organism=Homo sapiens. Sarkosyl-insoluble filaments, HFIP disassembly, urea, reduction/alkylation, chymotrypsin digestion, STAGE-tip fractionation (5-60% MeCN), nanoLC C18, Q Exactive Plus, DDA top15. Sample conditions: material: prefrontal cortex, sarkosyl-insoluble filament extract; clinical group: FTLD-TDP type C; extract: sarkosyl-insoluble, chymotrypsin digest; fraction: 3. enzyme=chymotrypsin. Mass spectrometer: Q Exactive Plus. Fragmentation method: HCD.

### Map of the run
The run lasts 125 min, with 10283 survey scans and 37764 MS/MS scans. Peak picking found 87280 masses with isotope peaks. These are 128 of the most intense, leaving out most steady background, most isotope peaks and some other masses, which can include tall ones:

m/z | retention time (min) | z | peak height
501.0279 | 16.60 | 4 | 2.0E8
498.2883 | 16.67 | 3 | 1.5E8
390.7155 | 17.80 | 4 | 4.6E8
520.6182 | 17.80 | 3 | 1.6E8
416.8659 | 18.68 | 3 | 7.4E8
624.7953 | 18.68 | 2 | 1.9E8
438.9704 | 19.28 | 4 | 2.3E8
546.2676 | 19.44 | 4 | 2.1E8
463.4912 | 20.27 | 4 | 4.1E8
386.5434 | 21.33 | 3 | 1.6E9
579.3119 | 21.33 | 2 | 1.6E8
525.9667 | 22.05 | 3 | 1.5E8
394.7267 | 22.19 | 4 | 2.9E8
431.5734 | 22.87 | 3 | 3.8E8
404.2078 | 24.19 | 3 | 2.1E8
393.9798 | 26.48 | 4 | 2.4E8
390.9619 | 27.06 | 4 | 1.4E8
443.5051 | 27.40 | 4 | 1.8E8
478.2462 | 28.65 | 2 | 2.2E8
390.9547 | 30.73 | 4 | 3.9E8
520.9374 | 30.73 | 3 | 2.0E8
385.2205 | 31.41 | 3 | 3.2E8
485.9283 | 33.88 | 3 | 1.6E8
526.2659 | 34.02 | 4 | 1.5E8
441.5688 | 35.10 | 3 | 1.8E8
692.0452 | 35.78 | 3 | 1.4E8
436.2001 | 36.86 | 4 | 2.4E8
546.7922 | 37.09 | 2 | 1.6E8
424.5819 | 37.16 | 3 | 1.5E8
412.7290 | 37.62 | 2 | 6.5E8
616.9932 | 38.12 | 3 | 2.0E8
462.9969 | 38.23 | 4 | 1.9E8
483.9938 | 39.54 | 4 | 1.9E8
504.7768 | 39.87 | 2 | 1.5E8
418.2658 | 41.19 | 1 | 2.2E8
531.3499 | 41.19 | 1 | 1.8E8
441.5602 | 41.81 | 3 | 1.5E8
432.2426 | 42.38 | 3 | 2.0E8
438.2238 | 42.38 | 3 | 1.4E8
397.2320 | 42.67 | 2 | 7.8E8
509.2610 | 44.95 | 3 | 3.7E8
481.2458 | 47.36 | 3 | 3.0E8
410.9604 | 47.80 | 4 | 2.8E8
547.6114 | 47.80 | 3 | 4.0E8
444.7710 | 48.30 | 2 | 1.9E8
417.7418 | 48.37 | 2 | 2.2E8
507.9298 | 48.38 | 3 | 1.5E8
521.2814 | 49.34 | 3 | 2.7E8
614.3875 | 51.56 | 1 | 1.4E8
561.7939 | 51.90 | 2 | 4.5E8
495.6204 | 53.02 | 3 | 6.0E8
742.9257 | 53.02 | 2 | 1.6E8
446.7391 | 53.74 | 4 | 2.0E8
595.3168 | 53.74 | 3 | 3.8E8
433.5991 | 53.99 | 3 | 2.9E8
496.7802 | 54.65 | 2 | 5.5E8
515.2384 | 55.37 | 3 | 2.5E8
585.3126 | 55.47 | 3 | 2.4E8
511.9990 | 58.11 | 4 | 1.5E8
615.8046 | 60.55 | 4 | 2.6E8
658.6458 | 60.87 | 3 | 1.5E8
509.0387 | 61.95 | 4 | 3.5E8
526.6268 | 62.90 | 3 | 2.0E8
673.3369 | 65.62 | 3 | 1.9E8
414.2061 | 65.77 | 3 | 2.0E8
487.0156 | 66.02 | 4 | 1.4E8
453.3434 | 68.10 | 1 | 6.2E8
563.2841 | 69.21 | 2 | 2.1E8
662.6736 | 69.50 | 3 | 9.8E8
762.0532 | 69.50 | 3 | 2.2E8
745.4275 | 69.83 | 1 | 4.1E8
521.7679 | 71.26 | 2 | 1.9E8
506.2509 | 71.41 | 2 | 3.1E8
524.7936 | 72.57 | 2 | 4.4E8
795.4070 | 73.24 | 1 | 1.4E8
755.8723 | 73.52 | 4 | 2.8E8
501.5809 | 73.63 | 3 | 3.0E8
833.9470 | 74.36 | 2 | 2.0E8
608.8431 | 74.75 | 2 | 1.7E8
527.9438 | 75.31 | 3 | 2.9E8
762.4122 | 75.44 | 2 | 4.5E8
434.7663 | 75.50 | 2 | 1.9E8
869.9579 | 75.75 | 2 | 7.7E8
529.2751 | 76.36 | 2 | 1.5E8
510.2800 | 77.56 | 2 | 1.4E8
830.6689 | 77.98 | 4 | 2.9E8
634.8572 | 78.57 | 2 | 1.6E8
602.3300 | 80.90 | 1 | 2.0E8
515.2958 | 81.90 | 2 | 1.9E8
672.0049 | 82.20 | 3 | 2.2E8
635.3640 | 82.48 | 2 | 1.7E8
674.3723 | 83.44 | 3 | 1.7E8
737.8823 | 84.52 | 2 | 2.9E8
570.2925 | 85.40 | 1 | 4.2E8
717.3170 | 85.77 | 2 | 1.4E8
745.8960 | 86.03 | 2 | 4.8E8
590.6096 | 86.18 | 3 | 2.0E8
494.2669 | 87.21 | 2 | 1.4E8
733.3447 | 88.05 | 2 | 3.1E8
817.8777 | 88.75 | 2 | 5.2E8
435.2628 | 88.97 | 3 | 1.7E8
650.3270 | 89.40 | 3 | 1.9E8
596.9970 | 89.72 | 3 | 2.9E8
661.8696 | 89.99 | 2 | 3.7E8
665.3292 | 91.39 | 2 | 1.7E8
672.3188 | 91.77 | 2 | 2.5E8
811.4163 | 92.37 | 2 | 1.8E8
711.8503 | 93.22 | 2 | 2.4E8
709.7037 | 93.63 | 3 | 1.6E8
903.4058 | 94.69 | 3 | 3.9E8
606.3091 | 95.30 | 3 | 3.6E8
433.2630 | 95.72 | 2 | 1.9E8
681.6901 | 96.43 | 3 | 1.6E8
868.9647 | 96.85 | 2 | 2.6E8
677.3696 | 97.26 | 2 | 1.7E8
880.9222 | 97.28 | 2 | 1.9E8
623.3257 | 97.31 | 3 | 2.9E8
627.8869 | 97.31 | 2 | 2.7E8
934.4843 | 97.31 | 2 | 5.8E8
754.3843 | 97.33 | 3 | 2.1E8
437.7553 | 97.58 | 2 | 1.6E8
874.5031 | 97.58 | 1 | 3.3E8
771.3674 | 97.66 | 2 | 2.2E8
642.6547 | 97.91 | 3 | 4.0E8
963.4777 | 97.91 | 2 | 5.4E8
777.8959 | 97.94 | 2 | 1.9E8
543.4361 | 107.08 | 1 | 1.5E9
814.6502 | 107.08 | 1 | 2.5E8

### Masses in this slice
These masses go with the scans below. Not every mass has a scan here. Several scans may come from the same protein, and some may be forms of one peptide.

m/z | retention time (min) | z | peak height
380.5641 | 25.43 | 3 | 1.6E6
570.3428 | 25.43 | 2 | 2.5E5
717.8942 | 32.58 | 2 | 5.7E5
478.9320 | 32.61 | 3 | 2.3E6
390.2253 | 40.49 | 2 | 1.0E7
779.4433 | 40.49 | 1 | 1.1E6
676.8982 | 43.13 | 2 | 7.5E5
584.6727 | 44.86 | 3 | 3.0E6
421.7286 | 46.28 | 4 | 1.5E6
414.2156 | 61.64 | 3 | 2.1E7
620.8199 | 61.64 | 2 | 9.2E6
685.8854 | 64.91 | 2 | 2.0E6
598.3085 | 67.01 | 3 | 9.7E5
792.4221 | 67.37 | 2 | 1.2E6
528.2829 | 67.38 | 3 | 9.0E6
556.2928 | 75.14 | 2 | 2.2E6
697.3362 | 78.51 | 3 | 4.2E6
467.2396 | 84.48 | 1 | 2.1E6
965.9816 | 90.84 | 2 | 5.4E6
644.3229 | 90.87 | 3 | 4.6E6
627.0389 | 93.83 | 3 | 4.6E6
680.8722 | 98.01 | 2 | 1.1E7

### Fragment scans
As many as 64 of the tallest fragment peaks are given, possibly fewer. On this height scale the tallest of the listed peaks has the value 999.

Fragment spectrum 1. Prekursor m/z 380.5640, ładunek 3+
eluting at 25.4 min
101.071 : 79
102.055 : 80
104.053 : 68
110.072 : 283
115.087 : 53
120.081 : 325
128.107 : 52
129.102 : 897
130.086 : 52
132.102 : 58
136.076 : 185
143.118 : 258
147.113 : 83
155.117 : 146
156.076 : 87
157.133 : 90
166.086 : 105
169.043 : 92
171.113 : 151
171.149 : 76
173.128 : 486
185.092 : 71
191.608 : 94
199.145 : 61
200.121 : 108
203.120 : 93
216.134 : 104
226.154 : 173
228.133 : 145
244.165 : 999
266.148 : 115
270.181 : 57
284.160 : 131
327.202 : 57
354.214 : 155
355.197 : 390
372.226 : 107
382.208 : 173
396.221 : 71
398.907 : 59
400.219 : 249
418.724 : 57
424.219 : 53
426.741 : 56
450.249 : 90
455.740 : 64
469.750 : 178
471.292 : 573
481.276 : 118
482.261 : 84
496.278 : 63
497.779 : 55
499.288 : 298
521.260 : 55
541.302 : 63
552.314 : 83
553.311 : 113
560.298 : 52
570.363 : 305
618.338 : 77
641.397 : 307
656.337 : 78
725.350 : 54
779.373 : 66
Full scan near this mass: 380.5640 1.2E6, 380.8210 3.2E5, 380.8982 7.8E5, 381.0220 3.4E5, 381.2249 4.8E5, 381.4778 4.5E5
Labelled peaks: 147.113 [y1 +K]; 244.165 [y2 +P]; 372.226 [y3 +Q]; 471.292 [y4 +V]; 570.363 [y5 +V]; 641.397 [y6 +A]; 216.134 [b2 +KS]; 400.219 [b4 +PS]; 499.288 [b5 +V]; 129.102 [y1-H2O]; 130.086 [y1-NH3]; 226.154 [y2-H2O]; 354.214 [y3-H2O]; 355.197 [y3-NH3]; 497.779 [y10-NH3++]; 382.208 [b4-H2O]; 191.608 [b4-H2O++]; 481.276 [b5-H2O]; 482.261 [b5-NH3]; 552.314 [b6-H2O]; 143.118 [int VA-CO]; 171.113 [int VA]; 171.149 [int VV-CO]; 185.092 [int SP]; 199.145 [int VV]; 228.133 [int VQ]; 266.148 [int PSV-H2O]; 270.181 [int VAV]; 284.160 [int PSV]; 327.202 [int VVQ]; 101.071 [Imm-Q]
Potential peptides:
* KSPSVAVVQPK: 99%

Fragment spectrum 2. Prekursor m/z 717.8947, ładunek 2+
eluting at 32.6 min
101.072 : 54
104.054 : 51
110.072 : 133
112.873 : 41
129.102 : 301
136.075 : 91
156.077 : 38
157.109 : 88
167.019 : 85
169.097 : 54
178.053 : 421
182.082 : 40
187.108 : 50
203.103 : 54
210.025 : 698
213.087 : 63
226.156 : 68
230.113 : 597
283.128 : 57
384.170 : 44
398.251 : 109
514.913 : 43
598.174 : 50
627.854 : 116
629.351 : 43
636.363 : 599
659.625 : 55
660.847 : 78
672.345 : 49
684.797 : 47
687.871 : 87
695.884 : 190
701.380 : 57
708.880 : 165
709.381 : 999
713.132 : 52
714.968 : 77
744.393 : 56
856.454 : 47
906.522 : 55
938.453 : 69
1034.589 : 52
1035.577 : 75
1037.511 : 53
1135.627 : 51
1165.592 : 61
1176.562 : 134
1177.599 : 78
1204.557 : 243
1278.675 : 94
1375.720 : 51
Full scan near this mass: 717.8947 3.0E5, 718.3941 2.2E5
Labelled peaks: 182.082 [y1 +Y]; 283.128 [y2 +T]; 384.170 [y3 +T]; 938.453 [y9]; 1165.592 [y11 +QV]; 1278.675 [y12 +L]; 398.251 [b3 +RLQ]; 906.522 [b9-NH3]; 1034.589 [b10-NH3]; 1135.627 [b11-NH3]; 708.880 [p-H2O++]; 709.381 [p-NH3++]; 101.072 [Imm-Q]; 136.075 [Imm-Y]
Potential peptides:
* RLQVAARAGQTTY: 98%

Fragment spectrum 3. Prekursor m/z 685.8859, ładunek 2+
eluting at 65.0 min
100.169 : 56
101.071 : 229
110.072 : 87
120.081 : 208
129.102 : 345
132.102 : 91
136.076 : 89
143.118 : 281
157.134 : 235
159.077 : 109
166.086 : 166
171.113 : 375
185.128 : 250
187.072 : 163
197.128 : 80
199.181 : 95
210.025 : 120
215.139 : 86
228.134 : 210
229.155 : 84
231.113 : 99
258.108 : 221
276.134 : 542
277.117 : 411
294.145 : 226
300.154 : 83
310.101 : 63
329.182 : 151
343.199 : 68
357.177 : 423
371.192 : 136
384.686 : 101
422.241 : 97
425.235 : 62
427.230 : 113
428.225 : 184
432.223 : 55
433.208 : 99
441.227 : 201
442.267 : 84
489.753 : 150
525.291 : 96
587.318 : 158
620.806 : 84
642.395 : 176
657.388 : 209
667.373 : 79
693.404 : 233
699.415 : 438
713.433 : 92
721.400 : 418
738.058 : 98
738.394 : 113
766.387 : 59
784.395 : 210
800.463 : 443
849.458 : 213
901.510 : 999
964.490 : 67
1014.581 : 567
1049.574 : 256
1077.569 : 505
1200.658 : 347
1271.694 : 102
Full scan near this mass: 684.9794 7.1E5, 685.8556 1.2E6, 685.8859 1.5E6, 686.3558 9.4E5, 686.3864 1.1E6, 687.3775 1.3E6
Labelled peaks: 132.102 [y1 +L]; 642.395 [y6]; 699.415 [y7 +G]; 800.463 [y8 +T]; 901.510 [y9 +T]; 1200.658 [y12 +GEI]; 1271.694 [y13 +A]; 171.113 [b2 +VA]; 228.134 [b3 +G]; 357.177 [b4 +E]; 185.128 [y2-H2O]; 143.118 [a2]; 329.182 [a4]; 258.108 [int AGE]; 300.154 [int GEI]; 371.192 [int AGEI]
Potential peptides:
* VAGEITTGPRVSAL: 99%

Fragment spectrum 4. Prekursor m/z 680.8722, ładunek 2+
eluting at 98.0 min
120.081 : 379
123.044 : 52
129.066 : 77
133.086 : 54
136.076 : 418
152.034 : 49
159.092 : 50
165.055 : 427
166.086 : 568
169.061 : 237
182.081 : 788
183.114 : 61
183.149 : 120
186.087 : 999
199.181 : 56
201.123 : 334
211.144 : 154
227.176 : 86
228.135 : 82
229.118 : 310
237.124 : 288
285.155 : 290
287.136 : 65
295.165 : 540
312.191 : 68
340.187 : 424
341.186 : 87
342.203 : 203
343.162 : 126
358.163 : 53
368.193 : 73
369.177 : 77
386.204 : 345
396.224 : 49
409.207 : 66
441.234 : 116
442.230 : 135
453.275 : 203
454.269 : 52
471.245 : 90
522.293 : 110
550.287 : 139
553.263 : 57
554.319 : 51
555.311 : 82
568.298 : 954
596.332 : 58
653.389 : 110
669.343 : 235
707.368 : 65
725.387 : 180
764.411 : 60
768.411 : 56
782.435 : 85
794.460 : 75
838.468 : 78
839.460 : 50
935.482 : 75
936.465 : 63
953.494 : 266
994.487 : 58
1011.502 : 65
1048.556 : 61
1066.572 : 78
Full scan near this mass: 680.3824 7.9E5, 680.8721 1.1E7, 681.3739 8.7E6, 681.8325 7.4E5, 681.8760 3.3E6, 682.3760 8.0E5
Labelled peaks: 182.081 [y1 +Y]; 295.165 [y2 +L]; 186.087 [b2 +GQ]; 285.155 [b3 +V]; 386.204 [b4 +T]; 725.387 [b7 +PLE]; 838.468 [b8 +I]; 953.494 [b9 +D]; 1066.572 [b10 +I]; 169.061 [b2-NH3]; 368.193 [b4-H2O]; 369.177 [b4-NH3]; 707.368 [b7-H2O]; 935.482 [b9-H2O]; 936.465 [b9-NH3]; 312.191 [int TPL]; 340.187 [int PLE]; 342.203 [int IDI]; 358.163 [int EID]; 441.234 [int TPLE]; 471.245 [int LEID]; 568.298 [int PLEID]; 136.076 [Imm-Y]
Potential peptides:
* GQVTPLEIDILY: 99%

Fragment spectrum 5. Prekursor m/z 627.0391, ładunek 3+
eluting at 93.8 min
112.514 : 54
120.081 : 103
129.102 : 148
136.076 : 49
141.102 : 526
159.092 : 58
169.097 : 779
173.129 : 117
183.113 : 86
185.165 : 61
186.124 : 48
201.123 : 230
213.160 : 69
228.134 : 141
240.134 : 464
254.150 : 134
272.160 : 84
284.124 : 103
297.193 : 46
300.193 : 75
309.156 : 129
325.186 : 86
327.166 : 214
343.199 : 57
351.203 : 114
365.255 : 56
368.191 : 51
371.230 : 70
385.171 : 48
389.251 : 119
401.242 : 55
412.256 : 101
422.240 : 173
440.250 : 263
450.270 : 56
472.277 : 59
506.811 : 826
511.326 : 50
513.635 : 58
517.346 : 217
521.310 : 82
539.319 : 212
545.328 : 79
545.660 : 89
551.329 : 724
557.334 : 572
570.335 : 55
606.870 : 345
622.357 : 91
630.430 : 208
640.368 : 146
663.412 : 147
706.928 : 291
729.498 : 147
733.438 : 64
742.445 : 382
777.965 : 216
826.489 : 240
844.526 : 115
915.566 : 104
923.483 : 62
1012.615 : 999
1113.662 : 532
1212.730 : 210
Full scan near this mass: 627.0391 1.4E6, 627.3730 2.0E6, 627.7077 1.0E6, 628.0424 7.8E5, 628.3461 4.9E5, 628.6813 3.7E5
Labelled peaks: 389.251 [y3 +TRL]; 517.346 [y4 +K]; 630.430 [y5 +I]; 729.498 [y6 +V]; 365.255 [y6++]; 844.526 [y7 +D]; 915.566 [y8 +A]; 1012.615 [y9 +P]; 506.811 [y9++]; 1113.662 [y10 +T]; 557.334 [y10++]; 1212.730 [y11 +V]; 606.870 [y11++]; 663.412 [y12++ +L]; 706.928 [y13++ +S]; 742.445 [y14++ +A]; 777.965 [y15++ +A]; 826.489 [y16++ +P]; 551.329 [y16+++]; 228.134 [b3 +AGV]; 325.186 [b4 +P]; 186.124 [y3-H2O++]; 733.438 [y14-H2O++]; 297.193 [a4]; 141.102 [int PA-CO]; 169.097 [int PA]; 173.129 [int SL-CO]; 183.113 [int SL-H2O]; 185.165 [int LV-CO]; 201.123 [int SL]; 213.160 [int LV]; 240.134 [int PAA]; 254.150 [int GVP]; 272.160 [int ASL]; 284.124 [int PAD]; 300.193 [int SLV]; 327.166 [int PAAS]; 343.199 [int AASL]; 371.230 [int ASLV]; 385.171 [int TPAD]; 401.242 [int SLVT]; 440.250 [int PAASL]; 539.319 [int PAASLV]
Potential peptides:
* AGVPAASLVTPADVIKTRL: 99%

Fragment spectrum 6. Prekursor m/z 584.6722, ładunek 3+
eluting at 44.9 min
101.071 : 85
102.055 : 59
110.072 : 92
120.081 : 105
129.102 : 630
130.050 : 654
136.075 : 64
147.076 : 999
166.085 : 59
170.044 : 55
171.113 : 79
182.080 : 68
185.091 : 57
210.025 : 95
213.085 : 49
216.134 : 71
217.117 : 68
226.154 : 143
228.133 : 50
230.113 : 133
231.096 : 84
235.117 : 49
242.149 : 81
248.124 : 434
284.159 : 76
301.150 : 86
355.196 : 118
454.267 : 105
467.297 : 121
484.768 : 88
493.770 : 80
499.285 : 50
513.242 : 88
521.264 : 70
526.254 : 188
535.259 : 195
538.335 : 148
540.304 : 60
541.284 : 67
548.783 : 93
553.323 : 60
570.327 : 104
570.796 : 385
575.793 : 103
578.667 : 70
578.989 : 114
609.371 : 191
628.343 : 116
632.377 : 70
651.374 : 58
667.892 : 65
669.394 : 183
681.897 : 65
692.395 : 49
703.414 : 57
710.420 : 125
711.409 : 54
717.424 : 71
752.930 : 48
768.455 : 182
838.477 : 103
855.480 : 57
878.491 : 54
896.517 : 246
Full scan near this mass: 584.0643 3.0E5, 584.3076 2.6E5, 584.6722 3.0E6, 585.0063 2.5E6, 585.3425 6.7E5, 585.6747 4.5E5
Labelled peaks: 147.076 [y1 +Q]; 248.124 [y2 +T]; 216.134 [b2 +KS]; 499.285 [b5 +PSV]; 570.327 [b6 +A]; 669.394 [b7 +V]; 768.455 [b8 +V]; 896.517 [b9 +Q]; 632.377 [b13++]; 681.897 [b14++ +V]; 717.424 [b15++ +A]; 130.050 [y1-NH3]; 230.113 [y2-H2O]; 231.096 [y2-NH3]; 301.150 [y3-H2O]; 838.477 [y9-H2O]; 667.892 [y14-H2O++]; 711.409 [y15-H2O++]; 651.374 [b7-H2O]; 578.667 [p-H2O+++]; 578.989 [p-NH3+++]; 171.113 [int VA]; 185.091 [int SP]; 226.154 [int PK]; 228.133 [int VQ]; 242.149 [int AAV]; 284.159 [int PSV]; 355.196 [int PSVA]; 454.267 [int PSVAV]; 467.297 [int PKAAV]; 538.335 [int PKAAVA]; 101.071 [Imm-Q]
Potential peptides:
* KSPSVAVVQPKAAVAATQ: 99%

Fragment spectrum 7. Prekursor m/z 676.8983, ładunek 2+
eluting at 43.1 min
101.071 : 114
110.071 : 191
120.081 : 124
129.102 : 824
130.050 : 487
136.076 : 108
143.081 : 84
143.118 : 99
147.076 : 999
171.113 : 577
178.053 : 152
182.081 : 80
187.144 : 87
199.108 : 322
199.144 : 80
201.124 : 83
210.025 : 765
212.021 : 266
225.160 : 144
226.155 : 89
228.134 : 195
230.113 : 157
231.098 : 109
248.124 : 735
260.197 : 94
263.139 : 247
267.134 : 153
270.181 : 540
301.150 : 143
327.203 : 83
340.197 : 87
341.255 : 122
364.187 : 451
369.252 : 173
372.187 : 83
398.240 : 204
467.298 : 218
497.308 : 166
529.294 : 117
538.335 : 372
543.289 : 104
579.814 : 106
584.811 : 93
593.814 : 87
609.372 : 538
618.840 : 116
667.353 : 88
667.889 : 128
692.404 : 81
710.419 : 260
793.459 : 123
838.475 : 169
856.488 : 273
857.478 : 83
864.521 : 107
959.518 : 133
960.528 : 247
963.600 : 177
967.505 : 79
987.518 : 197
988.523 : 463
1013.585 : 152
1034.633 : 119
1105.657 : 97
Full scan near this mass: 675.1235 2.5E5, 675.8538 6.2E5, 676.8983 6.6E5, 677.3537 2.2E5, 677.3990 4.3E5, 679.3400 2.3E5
Relative to scan 6, this peptide measures about 399.21 Da lighter. Recurring here: that scan's y1 and y2. Moved by the same mass: that scan's b6 to 171.113 (b2 here), b7 to 270.181 (b3 here), b8 to 369.252 (b4 here), b9 to 497.308 (b5 here).
Labelled peaks: 147.076 [y1 +Q]; 248.124 [y2 +T]; 856.488 [y9]; 171.113 [b2 +VA]; 270.181 [b3 +V]; 369.252 [b4 +V]; 497.308 [b5 +Q]; 864.521 [b9]; 963.600 [b10 +V]; 1034.633 [b11 +A]; 130.050 [y1-NH3]; 230.113 [y2-H2O]; 231.098 [y2-NH3]; 301.150 [y3-H2O]; 372.187 [y4-H2O]; 838.475 [y9-H2O]; 143.118 [a2]; 341.255 [a4]; 667.889 [p-H2O++]; 327.203 [int VVQ]; 398.240 [int AVVQ]; 467.298 [int PKAAV]; 538.335 [int PKAAVA]; 101.071 [Imm-Q]
Potential peptides:
* VAVVQPKAAVAATQ: 99%

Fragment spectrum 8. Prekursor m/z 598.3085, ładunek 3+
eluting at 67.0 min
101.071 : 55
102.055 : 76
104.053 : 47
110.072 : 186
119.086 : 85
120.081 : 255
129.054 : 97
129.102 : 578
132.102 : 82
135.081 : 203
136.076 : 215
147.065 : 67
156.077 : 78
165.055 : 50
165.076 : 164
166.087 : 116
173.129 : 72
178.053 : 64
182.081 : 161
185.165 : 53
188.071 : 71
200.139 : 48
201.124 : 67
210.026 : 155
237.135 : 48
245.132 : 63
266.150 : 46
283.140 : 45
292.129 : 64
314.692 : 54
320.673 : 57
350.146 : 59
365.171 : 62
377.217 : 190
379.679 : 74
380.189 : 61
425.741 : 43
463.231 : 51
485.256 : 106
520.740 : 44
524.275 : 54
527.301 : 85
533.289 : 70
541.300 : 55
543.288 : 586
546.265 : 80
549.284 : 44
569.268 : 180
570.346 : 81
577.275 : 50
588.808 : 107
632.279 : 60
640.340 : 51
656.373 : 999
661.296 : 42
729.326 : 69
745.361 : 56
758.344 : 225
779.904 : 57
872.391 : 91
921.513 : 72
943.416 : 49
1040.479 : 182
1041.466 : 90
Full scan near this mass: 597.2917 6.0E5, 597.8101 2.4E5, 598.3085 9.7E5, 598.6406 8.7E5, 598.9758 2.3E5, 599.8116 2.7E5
Labelled peaks: 182.081 [y1 +Y]; 546.265 [y5]; 661.296 [y6 +D]; 758.344 [y7 +P]; 379.679 [y7++]; 872.391 [y8 +N]; 943.416 [y9 +A]; 1040.479 [y10 +P]; 520.740 [y10++]; 569.268 [y11++ +P]; 543.288 [b5]; 656.373 [b6 +L]; 377.217 [b7++ +P]; 425.741 [b8++ +P]; 921.513 [b9 +A]; 266.150 [int PPA]; 283.140 [int PAN]; 350.146 [int PDH]; 463.231 [int PDHI]; 577.275 [int PDHIGG]; 632.279 [int PANPDH]; 110.072 [Imm-H]; 136.076 [Imm-Y]
Potential peptides:
* SRIADLPPANPDHIGGY: 90%

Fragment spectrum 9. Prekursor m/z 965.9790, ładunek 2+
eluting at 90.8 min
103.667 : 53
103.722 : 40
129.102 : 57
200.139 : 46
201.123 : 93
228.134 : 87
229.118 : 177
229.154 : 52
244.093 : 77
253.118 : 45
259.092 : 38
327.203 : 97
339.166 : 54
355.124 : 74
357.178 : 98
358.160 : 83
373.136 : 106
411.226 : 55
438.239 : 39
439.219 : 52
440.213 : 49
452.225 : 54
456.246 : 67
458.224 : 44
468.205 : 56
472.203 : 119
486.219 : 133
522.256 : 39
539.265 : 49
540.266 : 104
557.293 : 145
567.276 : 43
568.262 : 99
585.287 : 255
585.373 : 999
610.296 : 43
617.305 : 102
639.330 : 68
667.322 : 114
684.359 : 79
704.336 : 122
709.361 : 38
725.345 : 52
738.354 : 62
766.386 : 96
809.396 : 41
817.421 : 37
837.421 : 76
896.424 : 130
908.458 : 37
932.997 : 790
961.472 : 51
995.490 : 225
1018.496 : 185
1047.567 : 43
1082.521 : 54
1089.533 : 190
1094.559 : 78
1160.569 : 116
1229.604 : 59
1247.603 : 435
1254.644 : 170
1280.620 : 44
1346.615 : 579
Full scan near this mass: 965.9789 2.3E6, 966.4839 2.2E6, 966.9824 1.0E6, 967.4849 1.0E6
Labelled peaks: 253.118 [y2 +SF]; 617.305 [y5 +HQV]; 704.336 [y6 +S]; 817.421 [y7 +I]; 961.472 [y9 +GS]; 1018.496 [y10 +G]; 1089.533 [y11 +A]; 1160.569 [y12 +A]; 1247.603 [y13 +S]; 229.118 [b2 +VE]; 358.160 [b3 +E]; 472.203 [b4 +N]; 585.287 [b5 +L]; 684.359 [b6 +V]; 567.276 [b5-H2O]; 568.262 [b5-NH3]; 201.123 [a2]; 557.293 [a5]; 327.203 [int NLV]; 339.166 [int ENL-H2O]; 355.124 [int EEN-H2O]; 357.178 [int ENL]; 373.136 [int EEN]; 452.225 [int SHQV]; 456.246 [int ENLV]; 486.219 [int EENL]
Potential peptides:
* VEENLVSAAGGSISHQVSF: 99%

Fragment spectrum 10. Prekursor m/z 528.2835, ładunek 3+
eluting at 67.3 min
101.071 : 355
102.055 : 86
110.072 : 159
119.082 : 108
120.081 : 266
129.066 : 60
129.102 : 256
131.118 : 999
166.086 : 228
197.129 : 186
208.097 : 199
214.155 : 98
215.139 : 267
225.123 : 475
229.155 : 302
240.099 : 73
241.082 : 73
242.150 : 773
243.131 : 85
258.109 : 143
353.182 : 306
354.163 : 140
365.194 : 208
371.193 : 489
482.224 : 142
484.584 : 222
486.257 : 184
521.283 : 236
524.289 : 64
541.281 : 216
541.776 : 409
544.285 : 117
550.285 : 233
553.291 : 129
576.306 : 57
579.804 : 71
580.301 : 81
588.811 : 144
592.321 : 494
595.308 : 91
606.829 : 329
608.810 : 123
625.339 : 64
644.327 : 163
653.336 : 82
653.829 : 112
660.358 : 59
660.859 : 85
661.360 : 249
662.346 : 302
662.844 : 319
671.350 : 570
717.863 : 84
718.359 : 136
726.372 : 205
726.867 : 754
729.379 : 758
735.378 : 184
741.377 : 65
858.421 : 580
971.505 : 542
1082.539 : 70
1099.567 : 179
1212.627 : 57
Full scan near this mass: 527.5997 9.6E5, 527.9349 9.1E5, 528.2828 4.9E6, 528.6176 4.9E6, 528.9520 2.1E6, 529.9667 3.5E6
Labelled peaks: 166.086 [y1 +F]; 521.283 [y4 +RQA]; 592.321 [y5 +A]; 729.379 [y6 +H]; 365.194 [y6++]; 858.421 [y7 +E]; 971.505 [y8 +L]; 486.257 [y8++]; 1099.567 [y9 +Q]; 550.285 [y9++]; 606.829 [y10++ +L]; 671.350 [y11++ +E]; 735.378 [y12++ +Q]; 242.150 [b2 +LQ]; 371.193 [b3 +E]; 1082.539 [y9-NH3]; 541.281 [y9-H2O++]; 541.776 [y9-NH3++]; 662.346 [y11-H2O++]; 726.372 [y12-H2O++]; 726.867 [y12-NH3++]; 225.123 [b2-NH3]; 353.182 [b3-H2O]; 354.163 [b3-NH3]; 595.308 [b5-NH3]; 214.155 [a2]; 240.099 [int QE-H2O]; 258.109 [int QE]; 101.071 [Imm-Q]; 102.055 [Imm-E]; 110.072 [Imm-H]; 120.081 [Imm-F]; 662.844 [y11-H2O++ iso1]
Potential peptides:
* LQELQLEHARQAF: 99%

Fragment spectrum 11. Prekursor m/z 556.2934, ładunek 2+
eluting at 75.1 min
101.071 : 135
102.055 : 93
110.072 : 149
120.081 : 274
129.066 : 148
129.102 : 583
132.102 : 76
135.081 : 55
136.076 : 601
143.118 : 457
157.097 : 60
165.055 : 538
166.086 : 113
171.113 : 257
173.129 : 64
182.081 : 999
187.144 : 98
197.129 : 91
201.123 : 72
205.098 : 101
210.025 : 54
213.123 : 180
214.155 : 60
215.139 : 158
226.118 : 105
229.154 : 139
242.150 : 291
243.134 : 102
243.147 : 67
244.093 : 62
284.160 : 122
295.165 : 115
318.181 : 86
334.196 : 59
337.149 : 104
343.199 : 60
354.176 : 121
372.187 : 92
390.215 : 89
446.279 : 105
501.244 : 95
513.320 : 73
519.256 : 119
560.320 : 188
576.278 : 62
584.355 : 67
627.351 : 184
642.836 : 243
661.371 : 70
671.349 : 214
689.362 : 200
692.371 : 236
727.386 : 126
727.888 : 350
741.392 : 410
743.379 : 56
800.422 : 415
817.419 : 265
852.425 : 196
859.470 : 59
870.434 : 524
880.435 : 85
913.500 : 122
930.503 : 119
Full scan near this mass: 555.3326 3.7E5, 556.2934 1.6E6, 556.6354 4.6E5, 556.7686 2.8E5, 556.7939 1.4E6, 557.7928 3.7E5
Labelled peaks: 182.081 [y1 +Y]; 295.165 [y2 +L]; 627.351 [y5 +KFG]; 741.392 [y6 +N]; 870.434 [y7 +E]; 129.066 [b2 +AG]; 242.150 [b3 +I]; 817.419 [b8]; 930.503 [b9 +L]; 852.425 [y7-H2O]; 372.187 [b7-NH3++]; 101.071 [a2]; 214.155 [a3]; 318.181 [int FGL]; 390.215 [int NKF]; 446.279 [int KFGL]; 519.256 [int ENKF]; 102.055 [Imm-E]; 120.081 [Imm-F]; 136.076 [Imm-Y]
Potential peptides:
* AGIENKFGLY: 99%

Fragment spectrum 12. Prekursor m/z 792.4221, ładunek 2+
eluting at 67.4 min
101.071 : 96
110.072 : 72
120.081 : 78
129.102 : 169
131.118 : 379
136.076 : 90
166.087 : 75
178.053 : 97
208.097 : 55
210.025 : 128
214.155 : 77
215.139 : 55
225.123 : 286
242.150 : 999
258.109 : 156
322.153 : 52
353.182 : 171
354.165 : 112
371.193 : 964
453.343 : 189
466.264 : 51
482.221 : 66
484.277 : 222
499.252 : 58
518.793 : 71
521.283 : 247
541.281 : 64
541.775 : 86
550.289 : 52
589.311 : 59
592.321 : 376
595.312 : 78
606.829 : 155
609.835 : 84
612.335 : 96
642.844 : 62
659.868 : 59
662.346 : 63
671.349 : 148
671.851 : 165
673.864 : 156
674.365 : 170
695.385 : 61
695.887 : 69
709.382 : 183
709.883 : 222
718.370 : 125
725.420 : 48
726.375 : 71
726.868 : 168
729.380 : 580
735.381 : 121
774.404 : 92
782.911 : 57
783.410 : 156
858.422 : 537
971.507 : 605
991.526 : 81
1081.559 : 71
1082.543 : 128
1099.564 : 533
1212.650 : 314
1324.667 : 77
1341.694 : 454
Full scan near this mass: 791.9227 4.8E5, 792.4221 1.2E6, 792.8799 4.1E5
Labelled peaks: 166.087 [y1 +F]; 521.283 [y4 +RQA]; 592.321 [y5 +A]; 729.380 [y6 +H]; 858.422 [y7 +E]; 971.507 [y8 +L]; 1099.564 [y9 +Q]; 550.289 [y9++]; 1212.650 [y10 +L]; 606.829 [y10++]; 1341.694 [y11 +E]; 671.349 [y11++]; 735.381 [y12++ +Q]; 242.150 [b2 +LQ]; 371.193 [b3 +E]; 484.277 [b4 +L]; 612.335 [b5 +Q]; 725.420 [b6 +L]; 991.526 [b8 +EH]; 609.835 [b10++ +AR]; 673.864 [b11++ +Q]; 709.382 [b12++ +A]; 1081.559 [y9-H2O]; 1082.543 [y9-NH3]; 541.281 [y9-H2O++]; 541.775 [y9-NH3++]; 1324.667 [y11-NH3]; 662.346 [y11-H2O++]; 726.375 [y12-H2O++]; 726.868 [y12-NH3++]; 225.123 [b2-NH3]; 353.182 [b3-H2O]; 354.165 [b3-NH3]; 466.264 [b4-H2O]; 595.312 [b5-NH3]; 214.155 [a2]; 782.911 [p-H2O++]; 783.410 [p-NH3++]; 258.109 [int QE]; 499.252 [int QELQ]; 101.071 [Imm-Q]; 110.072 [Imm-H]; 120.081 [Imm-F]; 671.851 [y11++ iso1]; 674.365 [b11++ iso1]; 709.883 [b12++ iso1]
Potential peptides:
* LQELQLEHARQAF as its M+1 isotope: 99%

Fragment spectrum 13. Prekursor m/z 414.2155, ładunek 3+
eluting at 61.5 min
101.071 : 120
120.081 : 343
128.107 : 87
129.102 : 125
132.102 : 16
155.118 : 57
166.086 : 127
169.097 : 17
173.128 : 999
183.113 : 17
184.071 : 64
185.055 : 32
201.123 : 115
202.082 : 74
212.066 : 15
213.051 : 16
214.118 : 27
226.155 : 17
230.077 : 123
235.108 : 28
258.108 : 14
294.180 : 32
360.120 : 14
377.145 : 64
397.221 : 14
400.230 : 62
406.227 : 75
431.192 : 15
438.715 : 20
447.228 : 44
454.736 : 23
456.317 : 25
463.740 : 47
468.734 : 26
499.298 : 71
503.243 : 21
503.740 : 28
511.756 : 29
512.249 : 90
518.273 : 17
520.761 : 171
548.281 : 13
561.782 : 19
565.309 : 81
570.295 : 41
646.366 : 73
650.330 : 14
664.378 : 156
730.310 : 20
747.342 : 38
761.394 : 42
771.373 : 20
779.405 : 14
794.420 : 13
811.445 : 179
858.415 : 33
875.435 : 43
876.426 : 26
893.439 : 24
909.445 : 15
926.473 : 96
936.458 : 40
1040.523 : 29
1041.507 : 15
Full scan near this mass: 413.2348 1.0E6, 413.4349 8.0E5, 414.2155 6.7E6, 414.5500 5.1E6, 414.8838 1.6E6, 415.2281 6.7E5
Labelled peaks: 166.086 [y1 +F]; 294.180 [y2 +K]; 565.309 [y4 +RD]; 664.378 [y5 +V]; 811.445 [y6 +F]; 406.227 [y6++]; 926.473 [y7 +D]; 463.740 [y7++]; 1040.523 [y8 +N]; 520.761 [y8++]; 570.295 [y9++ +V]; 201.123 [b2 +TV]; 548.281 [y4-NH3]; 646.366 [y5-H2O]; 794.420 [y6-NH3]; 397.221 [y6-H2O++]; 909.445 [y7-NH3]; 454.736 [y7-H2O++]; 511.756 [y8-H2O++]; 512.249 [y8-NH3++]; 561.782 [y9-NH3++]; 183.113 [b2-H2O]; 173.128 [a2]; 202.082 [int ND-CO]; 214.118 [int VN]; 230.077 [int ND]; 377.145 [int NDF]; 400.230 [int RDK]; 499.298 [int VRDK]; 518.273 [int DFVR]; 120.081 [Imm-F]
Potential peptides:
* TVNDFVRDKF: 99%

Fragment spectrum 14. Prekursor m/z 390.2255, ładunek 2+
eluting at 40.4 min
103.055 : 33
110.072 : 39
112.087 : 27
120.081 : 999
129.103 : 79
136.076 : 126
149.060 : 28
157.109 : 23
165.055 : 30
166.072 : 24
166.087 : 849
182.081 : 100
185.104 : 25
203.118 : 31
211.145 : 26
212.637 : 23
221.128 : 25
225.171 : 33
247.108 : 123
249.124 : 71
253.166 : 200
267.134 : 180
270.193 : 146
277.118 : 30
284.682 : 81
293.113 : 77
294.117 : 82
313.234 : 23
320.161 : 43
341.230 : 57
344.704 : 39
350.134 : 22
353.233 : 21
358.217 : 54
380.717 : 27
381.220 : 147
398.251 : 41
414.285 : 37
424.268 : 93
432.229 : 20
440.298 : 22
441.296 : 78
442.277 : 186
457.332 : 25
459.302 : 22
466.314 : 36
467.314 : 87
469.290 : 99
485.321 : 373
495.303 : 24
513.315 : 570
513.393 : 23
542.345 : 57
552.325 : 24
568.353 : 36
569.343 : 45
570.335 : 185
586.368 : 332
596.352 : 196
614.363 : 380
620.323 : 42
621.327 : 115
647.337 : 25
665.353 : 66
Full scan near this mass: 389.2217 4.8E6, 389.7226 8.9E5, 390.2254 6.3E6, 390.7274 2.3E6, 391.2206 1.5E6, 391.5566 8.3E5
Labelled peaks: 166.087 [y1 +F]; 267.134 [y2 +T]; 270.193 [b2 +RL]; 341.230 [b3 +A]; 442.277 [b4 +T]; 513.315 [b5 +A]; 614.363 [b6 +T]; 249.124 [y2-H2O]; 320.161 [y3-H2O]; 253.166 [b2-NH3]; 424.268 [b4-H2O]; 212.637 [b4-H2O++]; 495.303 [b5-H2O]; 596.352 [b6-H2O]; 313.234 [a3]; 414.285 [a4]; 485.321 [a5]; 586.368 [a6]; 381.220 [p-H2O++]; 112.087 [Imm-R-NH3]; 120.081 [Imm-F]
Potential peptides:
* RLATATF: 95%

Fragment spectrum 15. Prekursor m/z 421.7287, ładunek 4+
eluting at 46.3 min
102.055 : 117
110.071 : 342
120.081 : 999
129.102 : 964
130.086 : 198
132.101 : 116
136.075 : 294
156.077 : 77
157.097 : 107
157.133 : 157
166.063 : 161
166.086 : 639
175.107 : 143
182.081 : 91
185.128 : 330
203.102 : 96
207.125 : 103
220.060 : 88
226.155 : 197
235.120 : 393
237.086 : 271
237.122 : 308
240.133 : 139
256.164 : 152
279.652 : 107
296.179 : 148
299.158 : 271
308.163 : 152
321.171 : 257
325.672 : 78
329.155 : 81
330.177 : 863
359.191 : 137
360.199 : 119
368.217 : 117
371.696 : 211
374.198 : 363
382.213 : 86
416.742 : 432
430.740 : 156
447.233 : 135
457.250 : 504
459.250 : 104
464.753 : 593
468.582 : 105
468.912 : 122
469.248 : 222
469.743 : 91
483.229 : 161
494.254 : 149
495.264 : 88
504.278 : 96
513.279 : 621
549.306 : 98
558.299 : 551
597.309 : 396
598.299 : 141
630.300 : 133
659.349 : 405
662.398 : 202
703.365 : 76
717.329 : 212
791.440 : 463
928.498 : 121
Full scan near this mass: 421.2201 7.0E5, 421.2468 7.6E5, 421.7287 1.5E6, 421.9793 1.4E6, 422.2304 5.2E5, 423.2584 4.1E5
Labelled peaks: 166.086 [y1 +F]; 662.398 [y5]; 791.440 [y6 +E]; 928.498 [y7 +H]; 464.753 [y7++]; 513.279 [y8++ +P]; 203.102 [b2 +TT]; 659.349 [b6]; 330.177 [b6++]; 447.233 [b8++ +PH]; 703.365 [b12++]; 469.248 [b12+++]; 504.278 [y8-H2O++]; 157.097 [b3-H2O++]; 321.171 [b6-H2O++]; 175.107 [a2]; 207.125 [int PH-CO]; 235.120 [int PH]; 329.155 [int RGD]; 457.250 [int KRGD]; 102.055 [Imm-E]; 110.071 [Imm-H]; 120.081 [Imm-F]
Potential peptides:
* TTKRGDPHELRNIF: 99%

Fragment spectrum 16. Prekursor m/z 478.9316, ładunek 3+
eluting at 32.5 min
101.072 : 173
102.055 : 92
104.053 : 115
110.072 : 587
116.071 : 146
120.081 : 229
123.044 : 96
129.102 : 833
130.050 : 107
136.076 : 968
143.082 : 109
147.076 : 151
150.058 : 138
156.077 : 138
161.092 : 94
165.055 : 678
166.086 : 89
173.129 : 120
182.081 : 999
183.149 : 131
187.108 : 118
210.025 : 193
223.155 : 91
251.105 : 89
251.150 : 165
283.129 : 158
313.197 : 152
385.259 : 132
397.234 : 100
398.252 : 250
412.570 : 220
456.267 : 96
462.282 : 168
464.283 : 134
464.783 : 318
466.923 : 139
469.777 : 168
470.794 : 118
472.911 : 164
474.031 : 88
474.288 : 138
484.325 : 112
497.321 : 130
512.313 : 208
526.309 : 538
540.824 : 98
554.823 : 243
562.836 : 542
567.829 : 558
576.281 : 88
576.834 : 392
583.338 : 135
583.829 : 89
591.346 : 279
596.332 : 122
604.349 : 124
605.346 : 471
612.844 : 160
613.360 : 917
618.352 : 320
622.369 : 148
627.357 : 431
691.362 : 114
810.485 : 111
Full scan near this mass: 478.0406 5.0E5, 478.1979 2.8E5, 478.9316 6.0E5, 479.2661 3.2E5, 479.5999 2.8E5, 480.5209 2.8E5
Same neutral mass as scan 2, at another charge and at about the same time. The peaks in common include that scan's b3, y1 and y2.
Labelled peaks: 182.081 [y1 +Y]; 283.129 [y2 +T]; 398.252 [b3 +RLQ]; 497.321 [b4 +V]; 462.282 [b9++]; 526.309 [b10++ +Q]; 576.834 [b11++ +T]; 627.357 [b12++ +T]; 622.369 [b6-NH3]; 567.829 [b11-H2O++]; 618.352 [b12-H2O++]; 101.072 [Imm-Q]; 136.076 [Imm-Y]
Potential peptides:
* RLQVAARAGQTTY: 99%

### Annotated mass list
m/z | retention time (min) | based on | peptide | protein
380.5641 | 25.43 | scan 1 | KSPSVAVVQPK | SLC25A12
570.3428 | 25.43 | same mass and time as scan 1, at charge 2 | KSPSVAVVQPK | SLC25A12
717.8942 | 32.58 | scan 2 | RLQVAARAGQTTY | SLC25A12 (or a close relative)
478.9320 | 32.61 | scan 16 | RLQVAARAGQTTY | SLC25A12 (or a close relative)
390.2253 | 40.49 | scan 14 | RLATATF | SLC25A12
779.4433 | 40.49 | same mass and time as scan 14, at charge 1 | RLATATF | SLC25A12
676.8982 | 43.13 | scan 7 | VAVVQPKAAVAATQ | SLC25A12
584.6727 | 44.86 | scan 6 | KSPSVAVVQPKAAVAATQ | SLC25A12
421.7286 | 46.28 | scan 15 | TTKRGDPHELRNIF | SLC25A12
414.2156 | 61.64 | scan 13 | TVNDFVRDKF | SLC25A12 (or a close relative)
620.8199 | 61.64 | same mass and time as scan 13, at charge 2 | TVNDFVRDKF | SLC25A12 (or a close relative)
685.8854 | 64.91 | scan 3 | VAGEITTGPRVSAL | SLC25A12 (or a close relative)
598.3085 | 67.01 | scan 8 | SRIADLPPANPDHIGGY | SLC25A12
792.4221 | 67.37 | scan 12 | LQELQLEHARQAF as its M+1 isotope | SLC25A12
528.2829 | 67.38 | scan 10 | LQELQLEHARQAF | SLC25A12
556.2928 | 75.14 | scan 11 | AGIENKFGLY | SLC25A12 (or a close relative)
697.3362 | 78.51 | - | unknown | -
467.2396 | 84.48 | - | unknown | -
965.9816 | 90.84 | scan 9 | VEENLVSAAGGSISHQVSF | SLC25A12
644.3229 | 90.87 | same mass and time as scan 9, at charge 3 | VEENLVSAAGGSISHQVSF | SLC25A12
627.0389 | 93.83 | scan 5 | AGVPAASLVTPADVIKTRL | SLC25A12
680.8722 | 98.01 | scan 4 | GQVTPLEIDILY | SLC25A12

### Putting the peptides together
- Scans 1, 2, 3, 4, 5, 6, 7, 8, 9, 10, 11, 12, 13, 14, 15 and 16: 14 peptides of Electrogenic aspartate/glutamate antiporter SLC25A12, mitochondrial (SLC25A12, O75746). These scans cover residues 7-20, 154-166, 198-216, 261-272, 408-417, 456-469, 528-557, 623-656 and 661-678 of its 678 residues. 4 of the peptides could also come from a close relative.